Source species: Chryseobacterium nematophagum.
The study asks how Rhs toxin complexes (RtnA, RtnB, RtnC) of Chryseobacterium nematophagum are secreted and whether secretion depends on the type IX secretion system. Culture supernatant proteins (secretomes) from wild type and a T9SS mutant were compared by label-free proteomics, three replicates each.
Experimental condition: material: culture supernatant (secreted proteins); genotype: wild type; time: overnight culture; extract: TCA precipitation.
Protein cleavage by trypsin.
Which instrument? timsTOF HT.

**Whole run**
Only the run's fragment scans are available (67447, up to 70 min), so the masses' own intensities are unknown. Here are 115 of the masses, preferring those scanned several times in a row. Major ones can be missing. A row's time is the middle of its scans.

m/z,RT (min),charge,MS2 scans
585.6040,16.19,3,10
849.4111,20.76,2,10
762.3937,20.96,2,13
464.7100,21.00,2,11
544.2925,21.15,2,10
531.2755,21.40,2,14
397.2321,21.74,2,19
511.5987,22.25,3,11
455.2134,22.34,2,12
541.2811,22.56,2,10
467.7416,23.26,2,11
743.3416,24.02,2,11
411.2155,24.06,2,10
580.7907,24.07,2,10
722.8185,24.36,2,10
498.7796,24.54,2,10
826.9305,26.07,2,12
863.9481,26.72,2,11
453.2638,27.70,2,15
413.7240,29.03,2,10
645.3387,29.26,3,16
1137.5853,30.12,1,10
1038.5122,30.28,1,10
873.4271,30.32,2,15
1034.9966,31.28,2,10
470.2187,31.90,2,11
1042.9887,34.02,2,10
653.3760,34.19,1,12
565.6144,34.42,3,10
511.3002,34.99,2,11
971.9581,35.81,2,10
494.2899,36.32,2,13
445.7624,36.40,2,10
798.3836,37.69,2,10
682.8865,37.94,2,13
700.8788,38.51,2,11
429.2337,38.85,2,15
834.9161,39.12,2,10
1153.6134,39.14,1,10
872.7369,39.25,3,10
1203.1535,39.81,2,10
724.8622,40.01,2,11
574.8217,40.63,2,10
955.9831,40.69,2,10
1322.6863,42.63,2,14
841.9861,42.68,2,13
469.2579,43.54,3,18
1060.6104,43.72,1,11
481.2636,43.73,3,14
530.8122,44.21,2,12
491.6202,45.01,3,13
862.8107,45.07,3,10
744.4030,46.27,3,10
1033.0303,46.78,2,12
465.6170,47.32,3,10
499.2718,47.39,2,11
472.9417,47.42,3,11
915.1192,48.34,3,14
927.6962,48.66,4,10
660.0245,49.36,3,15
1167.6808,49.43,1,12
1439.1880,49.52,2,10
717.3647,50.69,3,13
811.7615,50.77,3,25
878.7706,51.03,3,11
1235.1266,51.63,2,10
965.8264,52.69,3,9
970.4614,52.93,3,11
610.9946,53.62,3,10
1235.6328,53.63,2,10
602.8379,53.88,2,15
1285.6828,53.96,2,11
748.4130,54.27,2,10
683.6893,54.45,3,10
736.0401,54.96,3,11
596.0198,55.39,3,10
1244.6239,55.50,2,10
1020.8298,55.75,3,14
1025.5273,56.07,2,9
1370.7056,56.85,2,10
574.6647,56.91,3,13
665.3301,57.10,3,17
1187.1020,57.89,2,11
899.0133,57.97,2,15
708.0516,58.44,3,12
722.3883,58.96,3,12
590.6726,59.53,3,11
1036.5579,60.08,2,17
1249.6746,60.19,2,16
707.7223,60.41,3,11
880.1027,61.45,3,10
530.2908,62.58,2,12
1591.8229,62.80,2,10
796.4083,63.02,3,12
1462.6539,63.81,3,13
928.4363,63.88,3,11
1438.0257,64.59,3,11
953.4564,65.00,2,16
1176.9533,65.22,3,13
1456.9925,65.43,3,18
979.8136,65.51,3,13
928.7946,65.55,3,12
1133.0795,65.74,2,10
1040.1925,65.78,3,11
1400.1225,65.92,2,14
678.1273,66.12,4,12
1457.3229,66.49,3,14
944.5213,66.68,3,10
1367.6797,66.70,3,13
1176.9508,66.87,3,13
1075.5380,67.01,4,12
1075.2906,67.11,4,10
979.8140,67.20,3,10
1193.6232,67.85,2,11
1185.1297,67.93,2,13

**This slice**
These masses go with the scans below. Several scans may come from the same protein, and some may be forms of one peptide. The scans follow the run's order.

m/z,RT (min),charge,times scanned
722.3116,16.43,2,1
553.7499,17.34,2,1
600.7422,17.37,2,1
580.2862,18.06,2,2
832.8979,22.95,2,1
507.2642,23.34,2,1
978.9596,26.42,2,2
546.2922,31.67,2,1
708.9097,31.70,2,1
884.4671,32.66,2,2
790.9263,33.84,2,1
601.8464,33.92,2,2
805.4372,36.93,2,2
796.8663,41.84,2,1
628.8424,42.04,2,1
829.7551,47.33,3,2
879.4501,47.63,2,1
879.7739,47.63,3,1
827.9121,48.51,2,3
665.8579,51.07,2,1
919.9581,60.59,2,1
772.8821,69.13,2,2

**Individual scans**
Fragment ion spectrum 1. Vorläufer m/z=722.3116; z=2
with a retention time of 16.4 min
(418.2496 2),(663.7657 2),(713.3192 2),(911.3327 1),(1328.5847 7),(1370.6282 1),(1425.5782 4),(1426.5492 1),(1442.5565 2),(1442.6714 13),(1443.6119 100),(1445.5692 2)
Peak annotations:
- y(3), 418.2496
- y(12), 1328.5847
- b(9), 911.3327
- precursor, 1443.6119
Interpretation: DGASQYSSDDRSR (confidence 90%)
From: SusC/RagA family TonB-linked outer membrane protein (D1632_13015, A0A3M7L928)

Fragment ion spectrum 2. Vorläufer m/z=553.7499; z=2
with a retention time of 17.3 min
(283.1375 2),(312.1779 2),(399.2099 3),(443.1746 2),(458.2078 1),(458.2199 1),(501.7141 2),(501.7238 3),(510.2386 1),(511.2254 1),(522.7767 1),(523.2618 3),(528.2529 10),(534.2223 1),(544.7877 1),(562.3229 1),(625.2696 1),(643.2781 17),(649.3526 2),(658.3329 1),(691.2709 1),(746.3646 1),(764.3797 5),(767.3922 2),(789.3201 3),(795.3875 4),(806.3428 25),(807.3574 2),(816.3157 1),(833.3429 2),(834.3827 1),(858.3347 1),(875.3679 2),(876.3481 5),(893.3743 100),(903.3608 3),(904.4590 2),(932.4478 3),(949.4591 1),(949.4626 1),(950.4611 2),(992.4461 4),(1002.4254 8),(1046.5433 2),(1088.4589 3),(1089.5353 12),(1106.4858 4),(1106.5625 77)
Peak annotations:
- y(2), 312.1779
- y(3), 399.2099
- y(4), 528.2529
- y(5), 643.2781
- y(6), 806.3428
- y(7), 893.3743
- y(8), 992.4461
- y(4)-18, 510.2386
- y(4)-17, 511.2254
- y(5)-18, 625.2696
- y(6)-17, 789.3201
- y(7)-18, 875.3679
- y(7)-17, 876.3481
- b(3)-18, 283.1375
- precursor, 1106.4858
Interpretation: NVSYDESHR (confidence 99%)
From: coproporphyrinogen oxidase (D1632_01570, A0A3M7LDT3)

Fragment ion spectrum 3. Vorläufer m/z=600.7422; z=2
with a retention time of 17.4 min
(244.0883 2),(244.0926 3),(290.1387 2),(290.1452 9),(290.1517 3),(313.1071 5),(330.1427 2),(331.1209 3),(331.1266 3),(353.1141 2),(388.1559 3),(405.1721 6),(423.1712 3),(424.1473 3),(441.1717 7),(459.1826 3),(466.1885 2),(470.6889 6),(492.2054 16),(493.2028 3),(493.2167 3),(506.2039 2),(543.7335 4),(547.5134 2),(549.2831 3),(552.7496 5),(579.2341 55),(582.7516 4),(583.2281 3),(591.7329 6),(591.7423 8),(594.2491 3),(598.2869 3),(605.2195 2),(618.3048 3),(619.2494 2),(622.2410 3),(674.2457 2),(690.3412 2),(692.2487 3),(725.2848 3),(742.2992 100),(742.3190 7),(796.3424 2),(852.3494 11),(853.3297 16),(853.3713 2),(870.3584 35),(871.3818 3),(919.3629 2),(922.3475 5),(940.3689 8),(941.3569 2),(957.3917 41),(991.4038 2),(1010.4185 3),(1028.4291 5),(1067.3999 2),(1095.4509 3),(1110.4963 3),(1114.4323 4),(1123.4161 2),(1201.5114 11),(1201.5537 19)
Peak annotations:
- y(2), 290.1452
- y(3), 405.1721
- y(4), 492.2054
- y(5), 579.2341
- y(6), 742.2992
- y(7), 870.3584
- y(8), 957.3917
- y(9), 1028.4291
- b(3), 244.0926
- b(4), 331.1266
- b(5), 459.1826
- b(6), 622.2410
- y(7)-18, 852.3494
- y(7)-17, 853.3297
- y(8)-17, 940.3689
- y(8)-17(2+), 470.6889
- y(9)-18, 1010.4185
- y(9)-17(2+), 506.2039
- b(5)-18, 441.1717
- b(6)-17, 605.2195
- b(7)-17, 692.2487
- a(6), 594.2491
- precursor-18(2+), 591.7329
Interpretation: DGASQYSSDDR (confidence 99%)
From: SusC/RagA family TonB-linked outer membrane protein (D1632_13015, A0A3M7L928)

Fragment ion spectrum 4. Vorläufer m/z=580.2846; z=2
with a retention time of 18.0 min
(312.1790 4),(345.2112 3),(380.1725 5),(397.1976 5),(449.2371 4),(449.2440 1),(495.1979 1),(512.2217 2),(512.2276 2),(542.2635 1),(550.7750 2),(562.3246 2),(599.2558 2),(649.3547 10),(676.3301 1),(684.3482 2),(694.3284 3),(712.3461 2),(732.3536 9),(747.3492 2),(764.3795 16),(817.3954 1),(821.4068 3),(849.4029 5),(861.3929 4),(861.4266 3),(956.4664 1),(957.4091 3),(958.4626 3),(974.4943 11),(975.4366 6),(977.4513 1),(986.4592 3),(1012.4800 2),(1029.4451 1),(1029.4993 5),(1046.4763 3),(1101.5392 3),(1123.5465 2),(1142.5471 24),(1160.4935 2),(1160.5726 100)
Peak annotations:
- y(3), 345.2112
- y(7), 732.3536
- y(8), 861.3929
- y(9), 975.4366
- y(10), 1046.4763
- y(10)-17, 1029.4451
Interpretation: LANEGNTDPTK (confidence 90%)
From: SusC/RagA family TonB-linked outer membrane protein (D1632_13015, A0A3M7L928)

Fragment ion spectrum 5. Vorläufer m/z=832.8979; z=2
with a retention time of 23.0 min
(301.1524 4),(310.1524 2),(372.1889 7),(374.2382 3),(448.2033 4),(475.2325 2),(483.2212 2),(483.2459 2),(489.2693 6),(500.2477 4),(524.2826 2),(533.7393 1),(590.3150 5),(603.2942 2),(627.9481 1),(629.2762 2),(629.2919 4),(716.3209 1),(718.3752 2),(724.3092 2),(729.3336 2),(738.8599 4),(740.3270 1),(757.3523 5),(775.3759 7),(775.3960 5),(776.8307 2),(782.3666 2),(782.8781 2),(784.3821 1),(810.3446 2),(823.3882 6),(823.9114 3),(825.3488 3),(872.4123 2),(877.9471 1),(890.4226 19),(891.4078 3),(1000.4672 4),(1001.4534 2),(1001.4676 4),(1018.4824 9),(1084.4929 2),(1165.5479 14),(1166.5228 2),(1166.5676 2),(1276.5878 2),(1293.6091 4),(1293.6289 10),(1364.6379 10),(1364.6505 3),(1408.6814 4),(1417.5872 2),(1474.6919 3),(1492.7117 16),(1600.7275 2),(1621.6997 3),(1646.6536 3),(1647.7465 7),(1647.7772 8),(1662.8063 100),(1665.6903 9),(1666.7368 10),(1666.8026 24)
Peak annotations: nothing assigned
Interpretation: no confident match

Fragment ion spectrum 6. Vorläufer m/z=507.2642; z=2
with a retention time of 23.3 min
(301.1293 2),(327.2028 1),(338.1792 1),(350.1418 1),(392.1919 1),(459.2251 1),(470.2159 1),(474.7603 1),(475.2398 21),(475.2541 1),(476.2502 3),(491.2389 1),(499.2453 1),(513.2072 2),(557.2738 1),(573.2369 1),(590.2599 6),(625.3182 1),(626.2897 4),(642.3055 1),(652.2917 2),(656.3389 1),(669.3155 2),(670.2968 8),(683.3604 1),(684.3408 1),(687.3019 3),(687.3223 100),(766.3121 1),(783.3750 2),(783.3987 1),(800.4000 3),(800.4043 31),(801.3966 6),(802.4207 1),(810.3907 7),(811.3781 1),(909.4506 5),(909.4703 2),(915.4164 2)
Peak annotations:
- y(2), 338.1792
- y(3), 475.2398
- y(4), 590.2599
- y(5), 687.3223
- y(6), 800.4043
- b(3), 327.2028
- y(4)-17, 573.2369
- y(5)-18, 669.3155
- y(5)-17, 670.2968
- y(6)-17, 783.3750
- y(6)-17(2+), 392.1919
- internal HY, 301.1293
- internal PDHY, 513.2072
Interpretation: NVIPDHYR (confidence 99%)
From: SusC/RagA family TonB-linked outer membrane protein (D1632_13015, A0A3M7L928)

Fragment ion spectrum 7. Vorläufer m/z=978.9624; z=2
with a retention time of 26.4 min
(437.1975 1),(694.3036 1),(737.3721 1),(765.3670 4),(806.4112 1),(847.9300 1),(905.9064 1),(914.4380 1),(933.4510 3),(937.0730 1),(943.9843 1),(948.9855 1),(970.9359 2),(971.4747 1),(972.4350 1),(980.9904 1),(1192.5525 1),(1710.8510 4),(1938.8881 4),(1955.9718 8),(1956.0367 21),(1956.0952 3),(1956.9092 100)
Peak annotations:
- y(6), 806.4112
- y(9), 1192.5525
- y(13), 1710.8510
- b(6), 765.3670
- b(14)(2+), 905.9064
- a(6), 737.3721
- precursor, 1956.9092
Interpretation: MDNKYIEEQKEIC(cam)EK (confidence 90%)
From: Imm33-like domain-containing protein (D1632_08795, A0A3M7LDY5)

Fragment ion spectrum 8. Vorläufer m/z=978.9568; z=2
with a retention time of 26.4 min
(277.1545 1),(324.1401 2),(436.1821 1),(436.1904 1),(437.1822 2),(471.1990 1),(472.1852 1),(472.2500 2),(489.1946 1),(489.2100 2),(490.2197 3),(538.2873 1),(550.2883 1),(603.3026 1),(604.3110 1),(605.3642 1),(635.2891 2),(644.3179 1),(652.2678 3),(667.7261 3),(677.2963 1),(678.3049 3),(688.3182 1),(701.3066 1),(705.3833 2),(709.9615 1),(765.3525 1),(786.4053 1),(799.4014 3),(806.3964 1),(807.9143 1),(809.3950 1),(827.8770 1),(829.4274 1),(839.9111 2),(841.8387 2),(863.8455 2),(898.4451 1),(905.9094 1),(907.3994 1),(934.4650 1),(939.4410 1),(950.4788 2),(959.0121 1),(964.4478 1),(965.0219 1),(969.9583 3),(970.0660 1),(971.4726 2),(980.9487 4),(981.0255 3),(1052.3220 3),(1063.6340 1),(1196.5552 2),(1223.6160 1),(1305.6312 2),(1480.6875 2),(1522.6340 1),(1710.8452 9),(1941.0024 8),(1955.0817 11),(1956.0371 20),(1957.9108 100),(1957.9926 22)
Same precursor as scan 7 and at about the same time. Shared peaks include scan 7's b(6), b(14)(2+), y(6) and y(13).
Peak annotations:
- y(3), 436.1821
- y(5), 678.3049
- y(6), 806.3964
- y(7), 934.4650
- y(10), 1305.6312
- y(13), 1710.8452
- b(4), 489.2100
- b(5), 652.2678
- b(6), 765.3525
- b(14)(2+), 905.9094
- y(10)-18(2+), 644.3179
- b(4)-18, 471.1990
- b(4)-17, 472.1852
- precursor-18(2+), 969.9583
Interpretation: MDNKYIEEQKEIC(cam)EK (confidence 90%)
From: Imm33-like domain-containing protein (D1632_08795, A0A3M7LDY5)

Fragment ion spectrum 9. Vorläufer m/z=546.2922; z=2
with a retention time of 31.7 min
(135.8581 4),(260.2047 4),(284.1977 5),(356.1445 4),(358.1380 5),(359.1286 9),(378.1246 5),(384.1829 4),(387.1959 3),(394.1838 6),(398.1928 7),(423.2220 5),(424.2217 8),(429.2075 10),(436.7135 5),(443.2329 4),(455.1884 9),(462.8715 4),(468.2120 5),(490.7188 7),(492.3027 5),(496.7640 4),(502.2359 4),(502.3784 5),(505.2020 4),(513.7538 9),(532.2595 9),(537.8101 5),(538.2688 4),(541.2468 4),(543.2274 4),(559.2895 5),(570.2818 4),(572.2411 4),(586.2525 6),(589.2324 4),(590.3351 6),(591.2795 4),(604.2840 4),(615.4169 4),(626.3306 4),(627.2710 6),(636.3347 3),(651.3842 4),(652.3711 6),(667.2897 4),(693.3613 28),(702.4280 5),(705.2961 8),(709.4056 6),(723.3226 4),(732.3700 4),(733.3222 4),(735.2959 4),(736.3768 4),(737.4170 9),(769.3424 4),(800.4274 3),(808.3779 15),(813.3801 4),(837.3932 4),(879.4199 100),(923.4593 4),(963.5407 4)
Peak annotations:
- y(3), 423.2220
- y(5), 636.3347
- y(6), 693.3613
- y(7), 808.3779
- y(8), 879.4199
- y(9)(2+), 496.7640
- b(3), 284.1977
- b(6), 570.2818
- internal ADGN, 358.1380
Interpretation: VIADGNVFEK (confidence 99%)
From: coproporphyrinogen oxidase (D1632_01570, A0A3M7LDT3)

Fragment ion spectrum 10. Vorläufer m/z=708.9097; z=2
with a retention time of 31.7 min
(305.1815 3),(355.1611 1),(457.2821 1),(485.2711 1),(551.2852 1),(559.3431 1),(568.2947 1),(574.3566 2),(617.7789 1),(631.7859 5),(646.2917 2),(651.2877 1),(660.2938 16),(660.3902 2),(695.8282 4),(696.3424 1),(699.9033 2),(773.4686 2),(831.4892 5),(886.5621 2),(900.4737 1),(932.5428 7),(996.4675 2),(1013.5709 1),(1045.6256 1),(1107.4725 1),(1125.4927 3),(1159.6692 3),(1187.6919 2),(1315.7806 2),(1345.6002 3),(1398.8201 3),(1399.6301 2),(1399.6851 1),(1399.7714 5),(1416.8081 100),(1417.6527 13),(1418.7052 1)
Peak annotations:
- y(3), 305.1815
- y(6), 574.3566
- y(9), 831.4892
- y(10), 932.5428
- y(11), 1045.6256
- y(12), 1159.6692
- b(4), 485.2711
- b(9), 900.4737
- b(10), 1013.5709
- b(3)-17, 355.1611
- precursor-18(2+), 699.9033
- precursor, 1416.8081
Interpretation: KENITGSIGLVSAK (confidence 90%)
From: SusC/RagA family TonB-linked outer membrane protein (D1632_13015, A0A3M7L928)

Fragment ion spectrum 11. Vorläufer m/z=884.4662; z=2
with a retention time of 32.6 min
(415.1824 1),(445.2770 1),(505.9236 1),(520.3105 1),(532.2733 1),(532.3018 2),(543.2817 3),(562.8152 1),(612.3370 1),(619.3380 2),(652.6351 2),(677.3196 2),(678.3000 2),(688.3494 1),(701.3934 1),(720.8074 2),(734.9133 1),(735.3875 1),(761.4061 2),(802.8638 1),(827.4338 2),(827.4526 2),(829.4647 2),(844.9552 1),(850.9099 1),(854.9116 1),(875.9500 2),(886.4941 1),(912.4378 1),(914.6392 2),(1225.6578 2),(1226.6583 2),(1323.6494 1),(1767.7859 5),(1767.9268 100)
Peak annotations:
- y(4), 445.2770
- y(5), 532.3018
- y(6), 619.3380
- y(8), 829.4647
- y(12), 1225.6578
- b(4), 415.1824
- b(5), 543.2817
- b(13), 1323.6494
- y(15)-18(2+), 761.4061
- precursor-17(2+), 875.9500
- precursor, 1767.9268
- y(12) isotope, 1226.6583
Interpretation: DLADKPNANPISSIQGK (confidence 90%)
From: SusC/RagA family TonB-linked outer membrane protein (D1632_13015, A0A3M7L928)

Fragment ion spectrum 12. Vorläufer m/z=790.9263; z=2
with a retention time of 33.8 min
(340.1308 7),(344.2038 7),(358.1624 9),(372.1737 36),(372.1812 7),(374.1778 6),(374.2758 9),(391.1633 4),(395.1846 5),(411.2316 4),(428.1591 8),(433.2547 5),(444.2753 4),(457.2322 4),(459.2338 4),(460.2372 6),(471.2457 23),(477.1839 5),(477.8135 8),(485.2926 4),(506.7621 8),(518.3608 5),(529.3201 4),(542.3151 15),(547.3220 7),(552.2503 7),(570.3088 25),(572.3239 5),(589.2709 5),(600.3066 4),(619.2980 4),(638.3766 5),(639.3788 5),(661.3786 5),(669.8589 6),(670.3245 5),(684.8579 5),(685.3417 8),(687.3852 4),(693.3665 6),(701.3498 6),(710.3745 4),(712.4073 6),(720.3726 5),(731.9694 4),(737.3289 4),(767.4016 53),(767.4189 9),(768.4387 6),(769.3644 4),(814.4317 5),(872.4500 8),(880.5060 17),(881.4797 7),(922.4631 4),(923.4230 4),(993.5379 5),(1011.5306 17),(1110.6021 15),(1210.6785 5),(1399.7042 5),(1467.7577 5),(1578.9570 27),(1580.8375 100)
Peak annotations:
- y(5), 547.3220
- y(6), 710.3745
- y(7), 767.4016
- y(8), 880.5060
- y(9), 1011.5306
- y(10), 1110.6021
- y(12)(2+), 669.8589
- y(13), 1467.7577
- b(3), 372.1737
- b(4), 471.2457
- b(5), 570.3088
- b(6), 701.3498
- b(7), 814.4317
- y(6)-17, 693.3665
- y(9)-18, 993.5379
- a(5), 542.3151
- precursor, 1580.8375
- internal EEV, 358.1624
- internal EEVV, 457.2322
Interpretation: IEEVVMIGYGSQKK (confidence 99%)
From: SusC/RagA family TonB-linked outer membrane protein (D1632_13015, A0A3M7L928)

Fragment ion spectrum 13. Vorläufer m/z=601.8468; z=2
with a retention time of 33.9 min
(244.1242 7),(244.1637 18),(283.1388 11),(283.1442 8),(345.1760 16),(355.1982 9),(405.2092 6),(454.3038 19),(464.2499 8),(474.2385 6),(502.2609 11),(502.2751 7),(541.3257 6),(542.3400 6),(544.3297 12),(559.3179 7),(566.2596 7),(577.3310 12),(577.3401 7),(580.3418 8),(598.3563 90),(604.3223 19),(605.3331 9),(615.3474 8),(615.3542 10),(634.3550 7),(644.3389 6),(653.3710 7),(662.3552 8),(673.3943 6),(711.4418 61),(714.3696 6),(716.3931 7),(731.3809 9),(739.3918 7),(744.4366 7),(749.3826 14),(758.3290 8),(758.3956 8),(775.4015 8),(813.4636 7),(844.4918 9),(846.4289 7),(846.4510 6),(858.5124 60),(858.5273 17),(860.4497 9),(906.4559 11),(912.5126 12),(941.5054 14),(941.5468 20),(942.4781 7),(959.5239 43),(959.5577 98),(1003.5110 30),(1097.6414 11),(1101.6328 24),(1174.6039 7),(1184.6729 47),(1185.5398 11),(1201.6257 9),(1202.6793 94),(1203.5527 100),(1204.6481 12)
Peak annotations:
- y(2), 244.1637
- y(4), 454.3038
- y(5), 541.3257
- y(6), 598.3563
- y(7), 711.4418
- y(8), 858.5124
- y(9), 959.5577
- y(10)(2+), 544.3297
- b(3), 345.1760
- b(5), 605.3331
- b(6), 662.3552
- b(7), 749.3826
- b(8), 846.4289
- b(9), 959.5239
- y(6)-18, 580.3418
- y(9)-18, 941.5468
- b(4)-18, 474.2385
- b(6)-18, 644.3389
- b(7)-18, 731.3809
- b(9)-18, 941.5054
- b(9)-17, 942.4781
- a(5), 577.3310
- a(6), 634.3550
- precursor, 1202.6793
- internal LGSP, 355.1982
Interpretation: DKTFLGSPIPK (confidence 99%)
From: SusC/RagA family TonB-linked outer membrane protein (D1632_13015, A0A3M7L928)

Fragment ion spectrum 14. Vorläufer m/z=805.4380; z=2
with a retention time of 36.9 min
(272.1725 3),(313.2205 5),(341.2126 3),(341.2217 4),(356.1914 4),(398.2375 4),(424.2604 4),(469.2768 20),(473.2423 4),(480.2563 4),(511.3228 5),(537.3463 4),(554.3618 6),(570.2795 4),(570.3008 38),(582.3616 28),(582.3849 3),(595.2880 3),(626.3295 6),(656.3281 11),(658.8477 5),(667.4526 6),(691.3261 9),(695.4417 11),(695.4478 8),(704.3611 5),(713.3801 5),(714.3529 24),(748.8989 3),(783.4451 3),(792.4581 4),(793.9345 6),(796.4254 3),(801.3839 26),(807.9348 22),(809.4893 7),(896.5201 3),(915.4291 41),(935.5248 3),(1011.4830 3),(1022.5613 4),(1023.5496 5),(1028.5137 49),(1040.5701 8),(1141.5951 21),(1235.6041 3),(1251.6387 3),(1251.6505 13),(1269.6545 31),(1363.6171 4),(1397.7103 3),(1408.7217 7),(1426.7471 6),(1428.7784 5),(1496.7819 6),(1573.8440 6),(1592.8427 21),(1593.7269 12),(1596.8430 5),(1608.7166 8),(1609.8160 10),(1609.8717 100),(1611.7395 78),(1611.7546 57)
Peak annotations:
- y(2), 272.1725
- y(5), 473.2423
- y(6), 570.3008
- y(8), 714.3529
- y(9), 801.3839
- y(10), 915.4291
- y(11), 1028.5137
- y(12), 1141.5951
- y(13), 1269.6545
- y(15)(2+), 713.3801
- y(16), 1496.7819
- y(16)(2+), 748.8989
- b(4), 341.2217
- b(5), 469.2768
- b(6), 582.3616
- b(7), 695.4478
- b(8), 809.4893
- b(9), 896.5201
- b(11), 1040.5701
- y(11)-17, 1011.4830
- y(13)-18, 1251.6387
- y(13)-18(2+), 626.3295
- y(15)-17, 1408.7217
- b(8)-17, 792.4581
- b(10)-18, 935.5248
- b(11)-18, 1022.5613
- b(11)-17, 1023.5496
- a(7), 667.4526
- precursor-18(2+), 796.4254
- precursor, 1609.8717
- internal AGVQ, 356.1914
- internal GVQI, 398.2375
Interpretation: LAGVQILNSGSPGGSPR (confidence 99%)
From: SusC/RagA family TonB-linked outer membrane protein (D1632_13015, A0A3M7L928)

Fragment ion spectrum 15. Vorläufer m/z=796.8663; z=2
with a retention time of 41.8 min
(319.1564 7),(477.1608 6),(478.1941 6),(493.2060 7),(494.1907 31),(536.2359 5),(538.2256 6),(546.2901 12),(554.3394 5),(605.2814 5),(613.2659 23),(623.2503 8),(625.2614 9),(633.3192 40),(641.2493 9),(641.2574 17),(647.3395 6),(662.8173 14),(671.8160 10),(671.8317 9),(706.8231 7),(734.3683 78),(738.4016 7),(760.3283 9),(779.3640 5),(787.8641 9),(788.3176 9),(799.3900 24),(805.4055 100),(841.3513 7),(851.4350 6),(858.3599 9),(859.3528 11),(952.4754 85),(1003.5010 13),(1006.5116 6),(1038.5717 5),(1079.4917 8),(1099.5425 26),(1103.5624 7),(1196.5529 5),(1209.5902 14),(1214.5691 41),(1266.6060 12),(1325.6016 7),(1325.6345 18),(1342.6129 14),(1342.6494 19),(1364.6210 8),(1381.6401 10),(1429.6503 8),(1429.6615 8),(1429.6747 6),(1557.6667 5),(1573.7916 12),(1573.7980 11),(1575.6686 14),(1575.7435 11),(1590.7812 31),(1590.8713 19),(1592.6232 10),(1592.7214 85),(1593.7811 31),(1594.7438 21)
Peak annotations:
- y(4), 546.2901
- y(5), 633.3192
- y(6), 734.3683
- y(7), 805.4055
- y(8), 952.4754
- y(9), 1099.5425
- y(10), 1214.5691
- y(11), 1342.6129
- y(11)(2+), 671.8160
- y(12), 1429.6615
- b(4), 494.1907
- b(5), 641.2574
- b(6), 788.3176
- b(7), 859.3528
- y(10)-18, 1196.5529
- y(11)-17, 1325.6016
- y(11)-18(2+), 662.8173
- y(12)-17(2+), 706.8231
- b(4)-17, 477.1608
- b(5)-18, 623.2503
- b(7)-18, 841.3513
- a(5), 613.2659
- a(6), 760.3283
- precursor-18(2+), 787.8641
- precursor, 1592.7214
- internal SQDF, 478.1941
Interpretation: YSQDFFATSEELR (confidence 99%)
From: Imm33-like domain-containing protein (D1632_08795, A0A3M7LDY5)
Probable co-eluting peptide: VIDGPFNGFNGTVEK/2 at m/z 797.41, with y(6) 647.3395, y(11) 1209.5902, y(12) 1266.6060, y(13) 1381.6401

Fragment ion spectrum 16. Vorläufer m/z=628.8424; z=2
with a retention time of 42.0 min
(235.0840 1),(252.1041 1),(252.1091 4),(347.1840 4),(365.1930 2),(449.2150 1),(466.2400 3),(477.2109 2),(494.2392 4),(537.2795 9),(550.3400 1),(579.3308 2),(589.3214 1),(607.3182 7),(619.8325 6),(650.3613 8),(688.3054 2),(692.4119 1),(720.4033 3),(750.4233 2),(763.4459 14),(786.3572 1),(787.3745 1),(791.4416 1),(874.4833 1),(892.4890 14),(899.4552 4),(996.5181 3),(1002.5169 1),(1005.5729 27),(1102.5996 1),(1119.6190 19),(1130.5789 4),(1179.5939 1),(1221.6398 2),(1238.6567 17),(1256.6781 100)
Peak annotations:
- y(4), 466.2400
- y(5), 537.2795
- y(6), 650.3613
- y(7), 763.4459
- y(8), 892.4890
- y(9), 1005.5729
- y(10), 1119.6190
- b(2), 252.1091
- b(3), 365.1930
- b(4), 494.2392
- b(5), 607.3182
- b(6), 720.4033
- b(7), 791.4416
- y(4)-17, 449.2150
- y(8)-18, 874.4833
- b(2)-17, 235.0840
- b(3)-18, 347.1840
- b(4)-17, 477.2109
- a(6), 692.4119
- precursor-18(2+), 619.8325
- precursor, 1256.6781
Interpretation: HNLELLAGFSR (confidence 99%)
From: SusC/RagA family TonB-linked outer membrane protein (D1632_13015, A0A3M7L928)

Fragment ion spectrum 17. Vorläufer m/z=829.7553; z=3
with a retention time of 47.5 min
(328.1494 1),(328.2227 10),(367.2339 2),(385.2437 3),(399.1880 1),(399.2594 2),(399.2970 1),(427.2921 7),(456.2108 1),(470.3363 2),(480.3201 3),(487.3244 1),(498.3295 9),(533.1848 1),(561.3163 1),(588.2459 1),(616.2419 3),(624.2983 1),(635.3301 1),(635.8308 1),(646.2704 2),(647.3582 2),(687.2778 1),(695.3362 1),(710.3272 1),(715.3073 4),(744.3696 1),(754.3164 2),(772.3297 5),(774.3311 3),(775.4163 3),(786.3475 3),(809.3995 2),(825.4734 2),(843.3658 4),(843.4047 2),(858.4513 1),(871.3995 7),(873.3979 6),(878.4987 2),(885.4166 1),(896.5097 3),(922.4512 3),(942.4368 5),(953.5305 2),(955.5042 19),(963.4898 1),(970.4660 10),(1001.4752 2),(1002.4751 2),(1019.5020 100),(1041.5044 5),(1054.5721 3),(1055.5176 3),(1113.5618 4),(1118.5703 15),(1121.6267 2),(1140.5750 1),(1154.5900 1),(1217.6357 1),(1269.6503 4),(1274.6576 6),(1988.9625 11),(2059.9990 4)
Peak annotations: nothing assigned
Interpretation: no peptide assigned
Several fragments fit a peptide of similar m/z: TLIVAPQTAGC(cam)VGVVPM(ox)QC(cam)LQVK/3 at m/z 829.11, with b(3) 328.2227, b(4) 427.2921, y(4) 487.3244, b(5) 498.3295, y(5) 647.3582, y(6) 775.4163, y(7) 922.4512, y(8) 1019.5020, y(9) 1118.5703, y(10) 1217.6357, y(11) 1274.6576

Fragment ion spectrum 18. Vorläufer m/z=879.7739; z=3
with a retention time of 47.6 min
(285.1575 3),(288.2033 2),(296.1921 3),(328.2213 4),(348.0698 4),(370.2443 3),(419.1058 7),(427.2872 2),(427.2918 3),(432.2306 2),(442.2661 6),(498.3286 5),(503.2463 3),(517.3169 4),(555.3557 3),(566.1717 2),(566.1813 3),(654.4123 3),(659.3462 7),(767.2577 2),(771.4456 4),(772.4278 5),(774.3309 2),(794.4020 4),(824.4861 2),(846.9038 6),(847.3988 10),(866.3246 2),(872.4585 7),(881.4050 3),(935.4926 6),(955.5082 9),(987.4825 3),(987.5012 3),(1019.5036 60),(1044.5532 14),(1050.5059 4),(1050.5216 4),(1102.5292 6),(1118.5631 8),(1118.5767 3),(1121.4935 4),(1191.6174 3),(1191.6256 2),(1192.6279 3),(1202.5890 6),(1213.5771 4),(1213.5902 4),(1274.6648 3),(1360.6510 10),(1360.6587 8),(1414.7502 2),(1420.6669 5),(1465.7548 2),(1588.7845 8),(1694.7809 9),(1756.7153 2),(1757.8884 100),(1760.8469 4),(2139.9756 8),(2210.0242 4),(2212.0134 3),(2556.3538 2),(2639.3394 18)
Peak annotations:
- y(5), 503.2463
- y(6), 659.3462
- y(7), 772.4278
- y(8), 935.4926
- y(9), 1050.5216
- y(10), 1213.5902
- y(11), 1360.6510
- y(14)(2+), 794.4020
- y(16), 1757.8884
- internal GIGG, 285.1575
Interpretation: HRN(deam)NEARGIGGIFYDYIRPDSGK isolated at M+1 (confidence 35%); else HRNN(deam)EARGIGGIFYDYIRPDSGK isolated at M+1 (confidence 30%); else HRN(deam)N(deam)EARGIGGIFYDYIRPDSGK (confidence 20%)
Either deamidation, or the instrument picked a heavier isotope.
From: coproporphyrinogen oxidase (D1632_01570, A0A3M7LDT3)

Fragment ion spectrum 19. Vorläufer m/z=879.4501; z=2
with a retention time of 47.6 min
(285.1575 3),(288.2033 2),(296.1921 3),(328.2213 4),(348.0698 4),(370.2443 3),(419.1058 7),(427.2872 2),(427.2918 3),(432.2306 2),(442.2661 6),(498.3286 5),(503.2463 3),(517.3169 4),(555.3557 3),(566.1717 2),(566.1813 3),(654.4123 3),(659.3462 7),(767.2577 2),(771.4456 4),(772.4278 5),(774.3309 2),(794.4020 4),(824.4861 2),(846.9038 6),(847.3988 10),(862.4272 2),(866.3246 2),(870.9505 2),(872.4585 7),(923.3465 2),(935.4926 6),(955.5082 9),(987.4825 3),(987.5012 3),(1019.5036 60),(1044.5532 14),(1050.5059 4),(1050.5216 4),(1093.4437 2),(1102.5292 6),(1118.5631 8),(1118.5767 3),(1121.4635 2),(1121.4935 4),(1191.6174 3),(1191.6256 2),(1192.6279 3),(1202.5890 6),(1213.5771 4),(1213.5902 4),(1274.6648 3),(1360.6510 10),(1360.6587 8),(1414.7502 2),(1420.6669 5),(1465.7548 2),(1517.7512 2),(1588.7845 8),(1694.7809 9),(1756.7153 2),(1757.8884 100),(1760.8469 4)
Peak annotations:
- y(5), 503.2463
- y(6), 659.3462
- y(7), 772.4278
- y(8), 935.4926
- y(9), 1050.5216
- y(10), 1213.5902
- y(11), 1360.6510
- y(14)(2+), 794.4020
- b(4), 285.1575
- precursor, 1757.8884
Interpretation: GIGGIFYDYIRPDSGK (confidence 90%)
From: coproporphyrinogen oxidase (D1632_01570, A0A3M7LDT3)

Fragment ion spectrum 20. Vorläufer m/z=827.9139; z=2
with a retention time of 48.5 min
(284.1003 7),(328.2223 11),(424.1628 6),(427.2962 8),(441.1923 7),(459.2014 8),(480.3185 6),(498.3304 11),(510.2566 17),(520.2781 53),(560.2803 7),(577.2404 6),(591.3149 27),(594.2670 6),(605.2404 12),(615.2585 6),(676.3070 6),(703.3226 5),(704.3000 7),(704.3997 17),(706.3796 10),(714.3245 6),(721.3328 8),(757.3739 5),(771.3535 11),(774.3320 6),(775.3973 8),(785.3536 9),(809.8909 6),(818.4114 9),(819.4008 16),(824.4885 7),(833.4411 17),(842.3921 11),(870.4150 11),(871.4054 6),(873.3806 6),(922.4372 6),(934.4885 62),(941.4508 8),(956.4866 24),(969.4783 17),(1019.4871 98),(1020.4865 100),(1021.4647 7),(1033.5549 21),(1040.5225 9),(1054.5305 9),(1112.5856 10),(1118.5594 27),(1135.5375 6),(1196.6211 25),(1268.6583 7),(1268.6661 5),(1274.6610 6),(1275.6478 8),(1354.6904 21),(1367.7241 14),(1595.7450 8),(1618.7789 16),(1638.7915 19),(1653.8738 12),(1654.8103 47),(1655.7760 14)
Peak annotations:
- y(4), 520.2781
- y(5), 591.3149
- y(6), 704.3997
- y(7), 833.4411
- y(8), 934.4885
- y(9), 1033.5549
- y(10), 1196.6211
- y(12), 1354.6904
- b(4), 459.2014
- b(6), 721.3328
- b(10), 1135.5375
- b(2)-17, 284.1003
- b(4)-18, 441.1923
- b(5)-17, 605.2404
- b(6)-18, 703.3226
- b(6)-17, 704.3000
- precursor-17(2+), 819.4008
- precursor, 1654.8103
Interpretation: WNGTYVTELAPFEK (confidence 99%)
From: Peptide methionine sulfoxide reductase MsrA (msrA, A0A3M7LF26)

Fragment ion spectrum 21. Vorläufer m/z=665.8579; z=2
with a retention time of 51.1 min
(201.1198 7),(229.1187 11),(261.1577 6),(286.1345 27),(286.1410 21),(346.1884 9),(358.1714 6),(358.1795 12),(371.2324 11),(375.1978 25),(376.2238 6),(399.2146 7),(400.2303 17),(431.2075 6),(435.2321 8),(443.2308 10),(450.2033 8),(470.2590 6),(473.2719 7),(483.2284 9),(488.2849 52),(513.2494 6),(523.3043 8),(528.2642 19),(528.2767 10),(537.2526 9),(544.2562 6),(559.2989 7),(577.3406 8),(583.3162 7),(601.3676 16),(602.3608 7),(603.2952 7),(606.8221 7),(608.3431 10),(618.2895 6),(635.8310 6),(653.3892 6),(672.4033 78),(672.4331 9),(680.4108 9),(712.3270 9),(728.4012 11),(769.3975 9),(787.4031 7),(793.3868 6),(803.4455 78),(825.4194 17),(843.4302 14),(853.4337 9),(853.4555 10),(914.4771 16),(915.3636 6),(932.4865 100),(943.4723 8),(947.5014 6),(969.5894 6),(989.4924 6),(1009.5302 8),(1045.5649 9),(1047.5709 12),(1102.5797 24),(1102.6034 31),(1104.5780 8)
Peak annotations:
- y(2), 261.1577
- y(3), 375.1978
- y(4), 488.2849
- y(5), 601.3676
- y(6), 672.4033
- y(7), 803.4455
- y(8), 932.4865
- y(9), 1045.5649
- y(10), 1102.6034
- y(11)(2+), 608.3431
- b(2), 229.1187
- b(3), 286.1410
- b(5), 528.2642
- b(8), 843.4302
- y(3)-17, 358.1714
- y(8)-18, 914.4771
- b(7)-18, 712.3270
- b(8)-18, 825.4194
- a(2), 201.1198
Interpretation: DLGLEMALLNNK (confidence 99%)
From: SusC/RagA family TonB-linked outer membrane protein (D1632_13015, A0A3M7L928)

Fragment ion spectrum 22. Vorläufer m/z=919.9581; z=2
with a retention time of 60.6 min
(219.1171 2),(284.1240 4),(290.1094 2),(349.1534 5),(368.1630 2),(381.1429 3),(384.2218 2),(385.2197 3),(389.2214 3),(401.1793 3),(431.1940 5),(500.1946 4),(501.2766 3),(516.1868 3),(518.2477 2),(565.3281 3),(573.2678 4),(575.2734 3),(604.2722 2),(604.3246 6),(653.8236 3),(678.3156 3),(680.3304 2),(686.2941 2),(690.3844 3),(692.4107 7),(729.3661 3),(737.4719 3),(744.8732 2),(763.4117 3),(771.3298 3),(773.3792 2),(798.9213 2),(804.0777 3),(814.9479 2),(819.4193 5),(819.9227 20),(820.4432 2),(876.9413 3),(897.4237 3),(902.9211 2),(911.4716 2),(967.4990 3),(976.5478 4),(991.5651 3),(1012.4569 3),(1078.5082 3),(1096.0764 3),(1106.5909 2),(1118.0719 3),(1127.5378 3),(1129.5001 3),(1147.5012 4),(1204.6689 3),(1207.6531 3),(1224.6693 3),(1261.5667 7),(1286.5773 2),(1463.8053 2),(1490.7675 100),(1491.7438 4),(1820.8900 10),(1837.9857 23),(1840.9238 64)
Peak annotations:
- y(5), 692.4107
- y(7), 991.5651
- y(8), 1106.5909
- y(9), 1207.6531
- y(9)(2+), 604.3246
- y(12), 1490.7675
- y(13)(2+), 819.4193
- b(3), 349.1534
- b(10), 1147.5012
- b(10)-18, 1129.5001
- internal PAD, 284.1240
- internal FPAD, 431.1940
- internal PADTD, 500.1946
Interpretation: SNFPADTDWLKEIFR (confidence 90%)
From: SusC/RagA family TonB-linked outer membrane protein (D1632_13015, A0A3M7L928)

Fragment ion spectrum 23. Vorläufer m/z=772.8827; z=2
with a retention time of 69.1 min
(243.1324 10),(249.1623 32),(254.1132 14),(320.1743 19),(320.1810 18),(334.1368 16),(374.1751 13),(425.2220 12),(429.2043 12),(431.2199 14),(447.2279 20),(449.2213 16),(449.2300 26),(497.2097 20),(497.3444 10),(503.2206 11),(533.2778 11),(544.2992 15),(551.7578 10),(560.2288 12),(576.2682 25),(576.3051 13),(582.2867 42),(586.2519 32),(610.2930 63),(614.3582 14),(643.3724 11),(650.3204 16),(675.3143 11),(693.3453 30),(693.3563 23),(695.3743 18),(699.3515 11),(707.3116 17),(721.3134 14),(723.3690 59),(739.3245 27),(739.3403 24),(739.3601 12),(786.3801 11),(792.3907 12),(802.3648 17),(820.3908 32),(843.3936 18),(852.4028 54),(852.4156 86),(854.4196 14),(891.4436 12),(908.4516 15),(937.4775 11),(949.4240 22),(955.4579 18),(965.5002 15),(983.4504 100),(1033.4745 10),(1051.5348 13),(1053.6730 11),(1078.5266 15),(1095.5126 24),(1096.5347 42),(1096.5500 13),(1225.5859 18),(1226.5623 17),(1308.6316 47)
Peak annotations:
- y(3), 320.1810
- y(4), 449.2213
- y(6), 693.3453
- b(5), 610.2930
- b(6), 723.3690
- b(7), 852.4156
- b(8), 983.4504
- b(9), 1096.5347
- b(10), 1225.5859
- y(5)-18, 544.2992
- b(9)-18, 1078.5266
- a(2), 249.1623
- a(5), 582.2867
- a(6), 695.3743
- a(8), 955.4579
- internal FGE, 334.1368
- internal LEM, 374.1751
Interpretation: IYFGELEMLETSL (confidence 99%)
From: Peptide methionine sulfoxide reductase MsrA (msrA, A0A3M7LF26)

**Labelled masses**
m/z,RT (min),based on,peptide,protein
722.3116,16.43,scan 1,DGASQYSSDDRSR,SusC/RagA family TonB-linked outer membrane protein (A0A3M7L928)
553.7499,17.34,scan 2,NVSYDESHR,coproporphyrinogen oxidase (A0A3M7LDT3)
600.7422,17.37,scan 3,DGASQYSSDDR,SusC/RagA family TonB-linked outer membrane protein (A0A3M7L928)
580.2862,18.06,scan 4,LANEGNTDPTK,SusC/RagA family TonB-linked outer membrane protein (A0A3M7L928)
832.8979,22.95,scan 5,not assigned,-
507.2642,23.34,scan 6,NVIPDHYR,SusC/RagA family TonB-linked outer membrane protein (A0A3M7L928)
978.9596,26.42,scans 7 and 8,MDNKYIEEQKEIC(cam)EK,Imm33-like domain-containing protein (A0A3M7LDY5)
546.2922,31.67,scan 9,VIADGNVFEK,coproporphyrinogen oxidase (A0A3M7LDT3)
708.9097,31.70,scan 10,KENITGSIGLVSAK,SusC/RagA family TonB-linked outer membrane protein (A0A3M7L928)
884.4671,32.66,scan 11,DLADKPNANPISSIQGK,SusC/RagA family TonB-linked outer membrane protein (A0A3M7L928)
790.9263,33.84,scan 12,IEEVVMIGYGSQKK,SusC/RagA family TonB-linked outer membrane protein (A0A3M7L928)
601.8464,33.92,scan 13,DKTFLGSPIPK,SusC/RagA family TonB-linked outer membrane protein (A0A3M7L928)
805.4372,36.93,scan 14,LAGVQILNSGSPGGSPR,SusC/RagA family TonB-linked outer membrane protein (A0A3M7L928)
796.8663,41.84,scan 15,YSQDFFATSEELR,Imm33-like domain-containing protein (A0A3M7LDY5)
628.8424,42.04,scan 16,HNLELLAGFSR,SusC/RagA family TonB-linked outer membrane protein (A0A3M7L928)
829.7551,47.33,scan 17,not assigned,-
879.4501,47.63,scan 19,GIGGIFYDYIRPDSGK,coproporphyrinogen oxidase (A0A3M7LDT3)
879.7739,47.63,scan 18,HRN(deam)NEARGIGGIFYDYIRPDSGK isolated at M+1 (uncertain),coproporphyrinogen oxidase (A0A3M7LDT3)
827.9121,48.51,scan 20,WNGTYVTELAPFEK,msrA
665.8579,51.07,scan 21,DLGLEMALLNNK,SusC/RagA family TonB-linked outer membrane protein (A0A3M7L928)
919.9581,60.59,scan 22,SNFPADTDWLKEIFR,SusC/RagA family TonB-linked outer membrane protein (A0A3M7L928)
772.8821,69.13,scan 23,IYFGELEMLETSL,msrA

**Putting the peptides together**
- Scans 1, 3, 4, 6, 10, 11, 12, 13, 14, 16, 21 and 22: 12 peptides of SusC/RagA family TonB-linked outer membrane protein (D1632_13015, A0A3M7L928). These scans cover residues 37-97, 199-209, 214-228, 431-441, 484-491, 516-528, 612-623 and 773-783 of its 941 residues.
- Scans 2, 9, 18 and 19: 4 peptides of coproporphyrinogen oxidase (D1632_01570, A0A3M7LDT3). These scans cover residues 48-57, 174-196 and 225-233 of its 304 residues.
- Scans 7, 8 and 15: 2 peptides of Imm33-like domain-containing protein (D1632_08795, A0A3M7LDY5). These scans cover residues 1-28 of its 121 residues.
- Scans 20 and 23: 2 peptides of Peptide methionine sulfoxide reductase MsrA (msrA, A0A3M7LF26). These scans cover residues 126-139 and 173-185 of its 185 residues.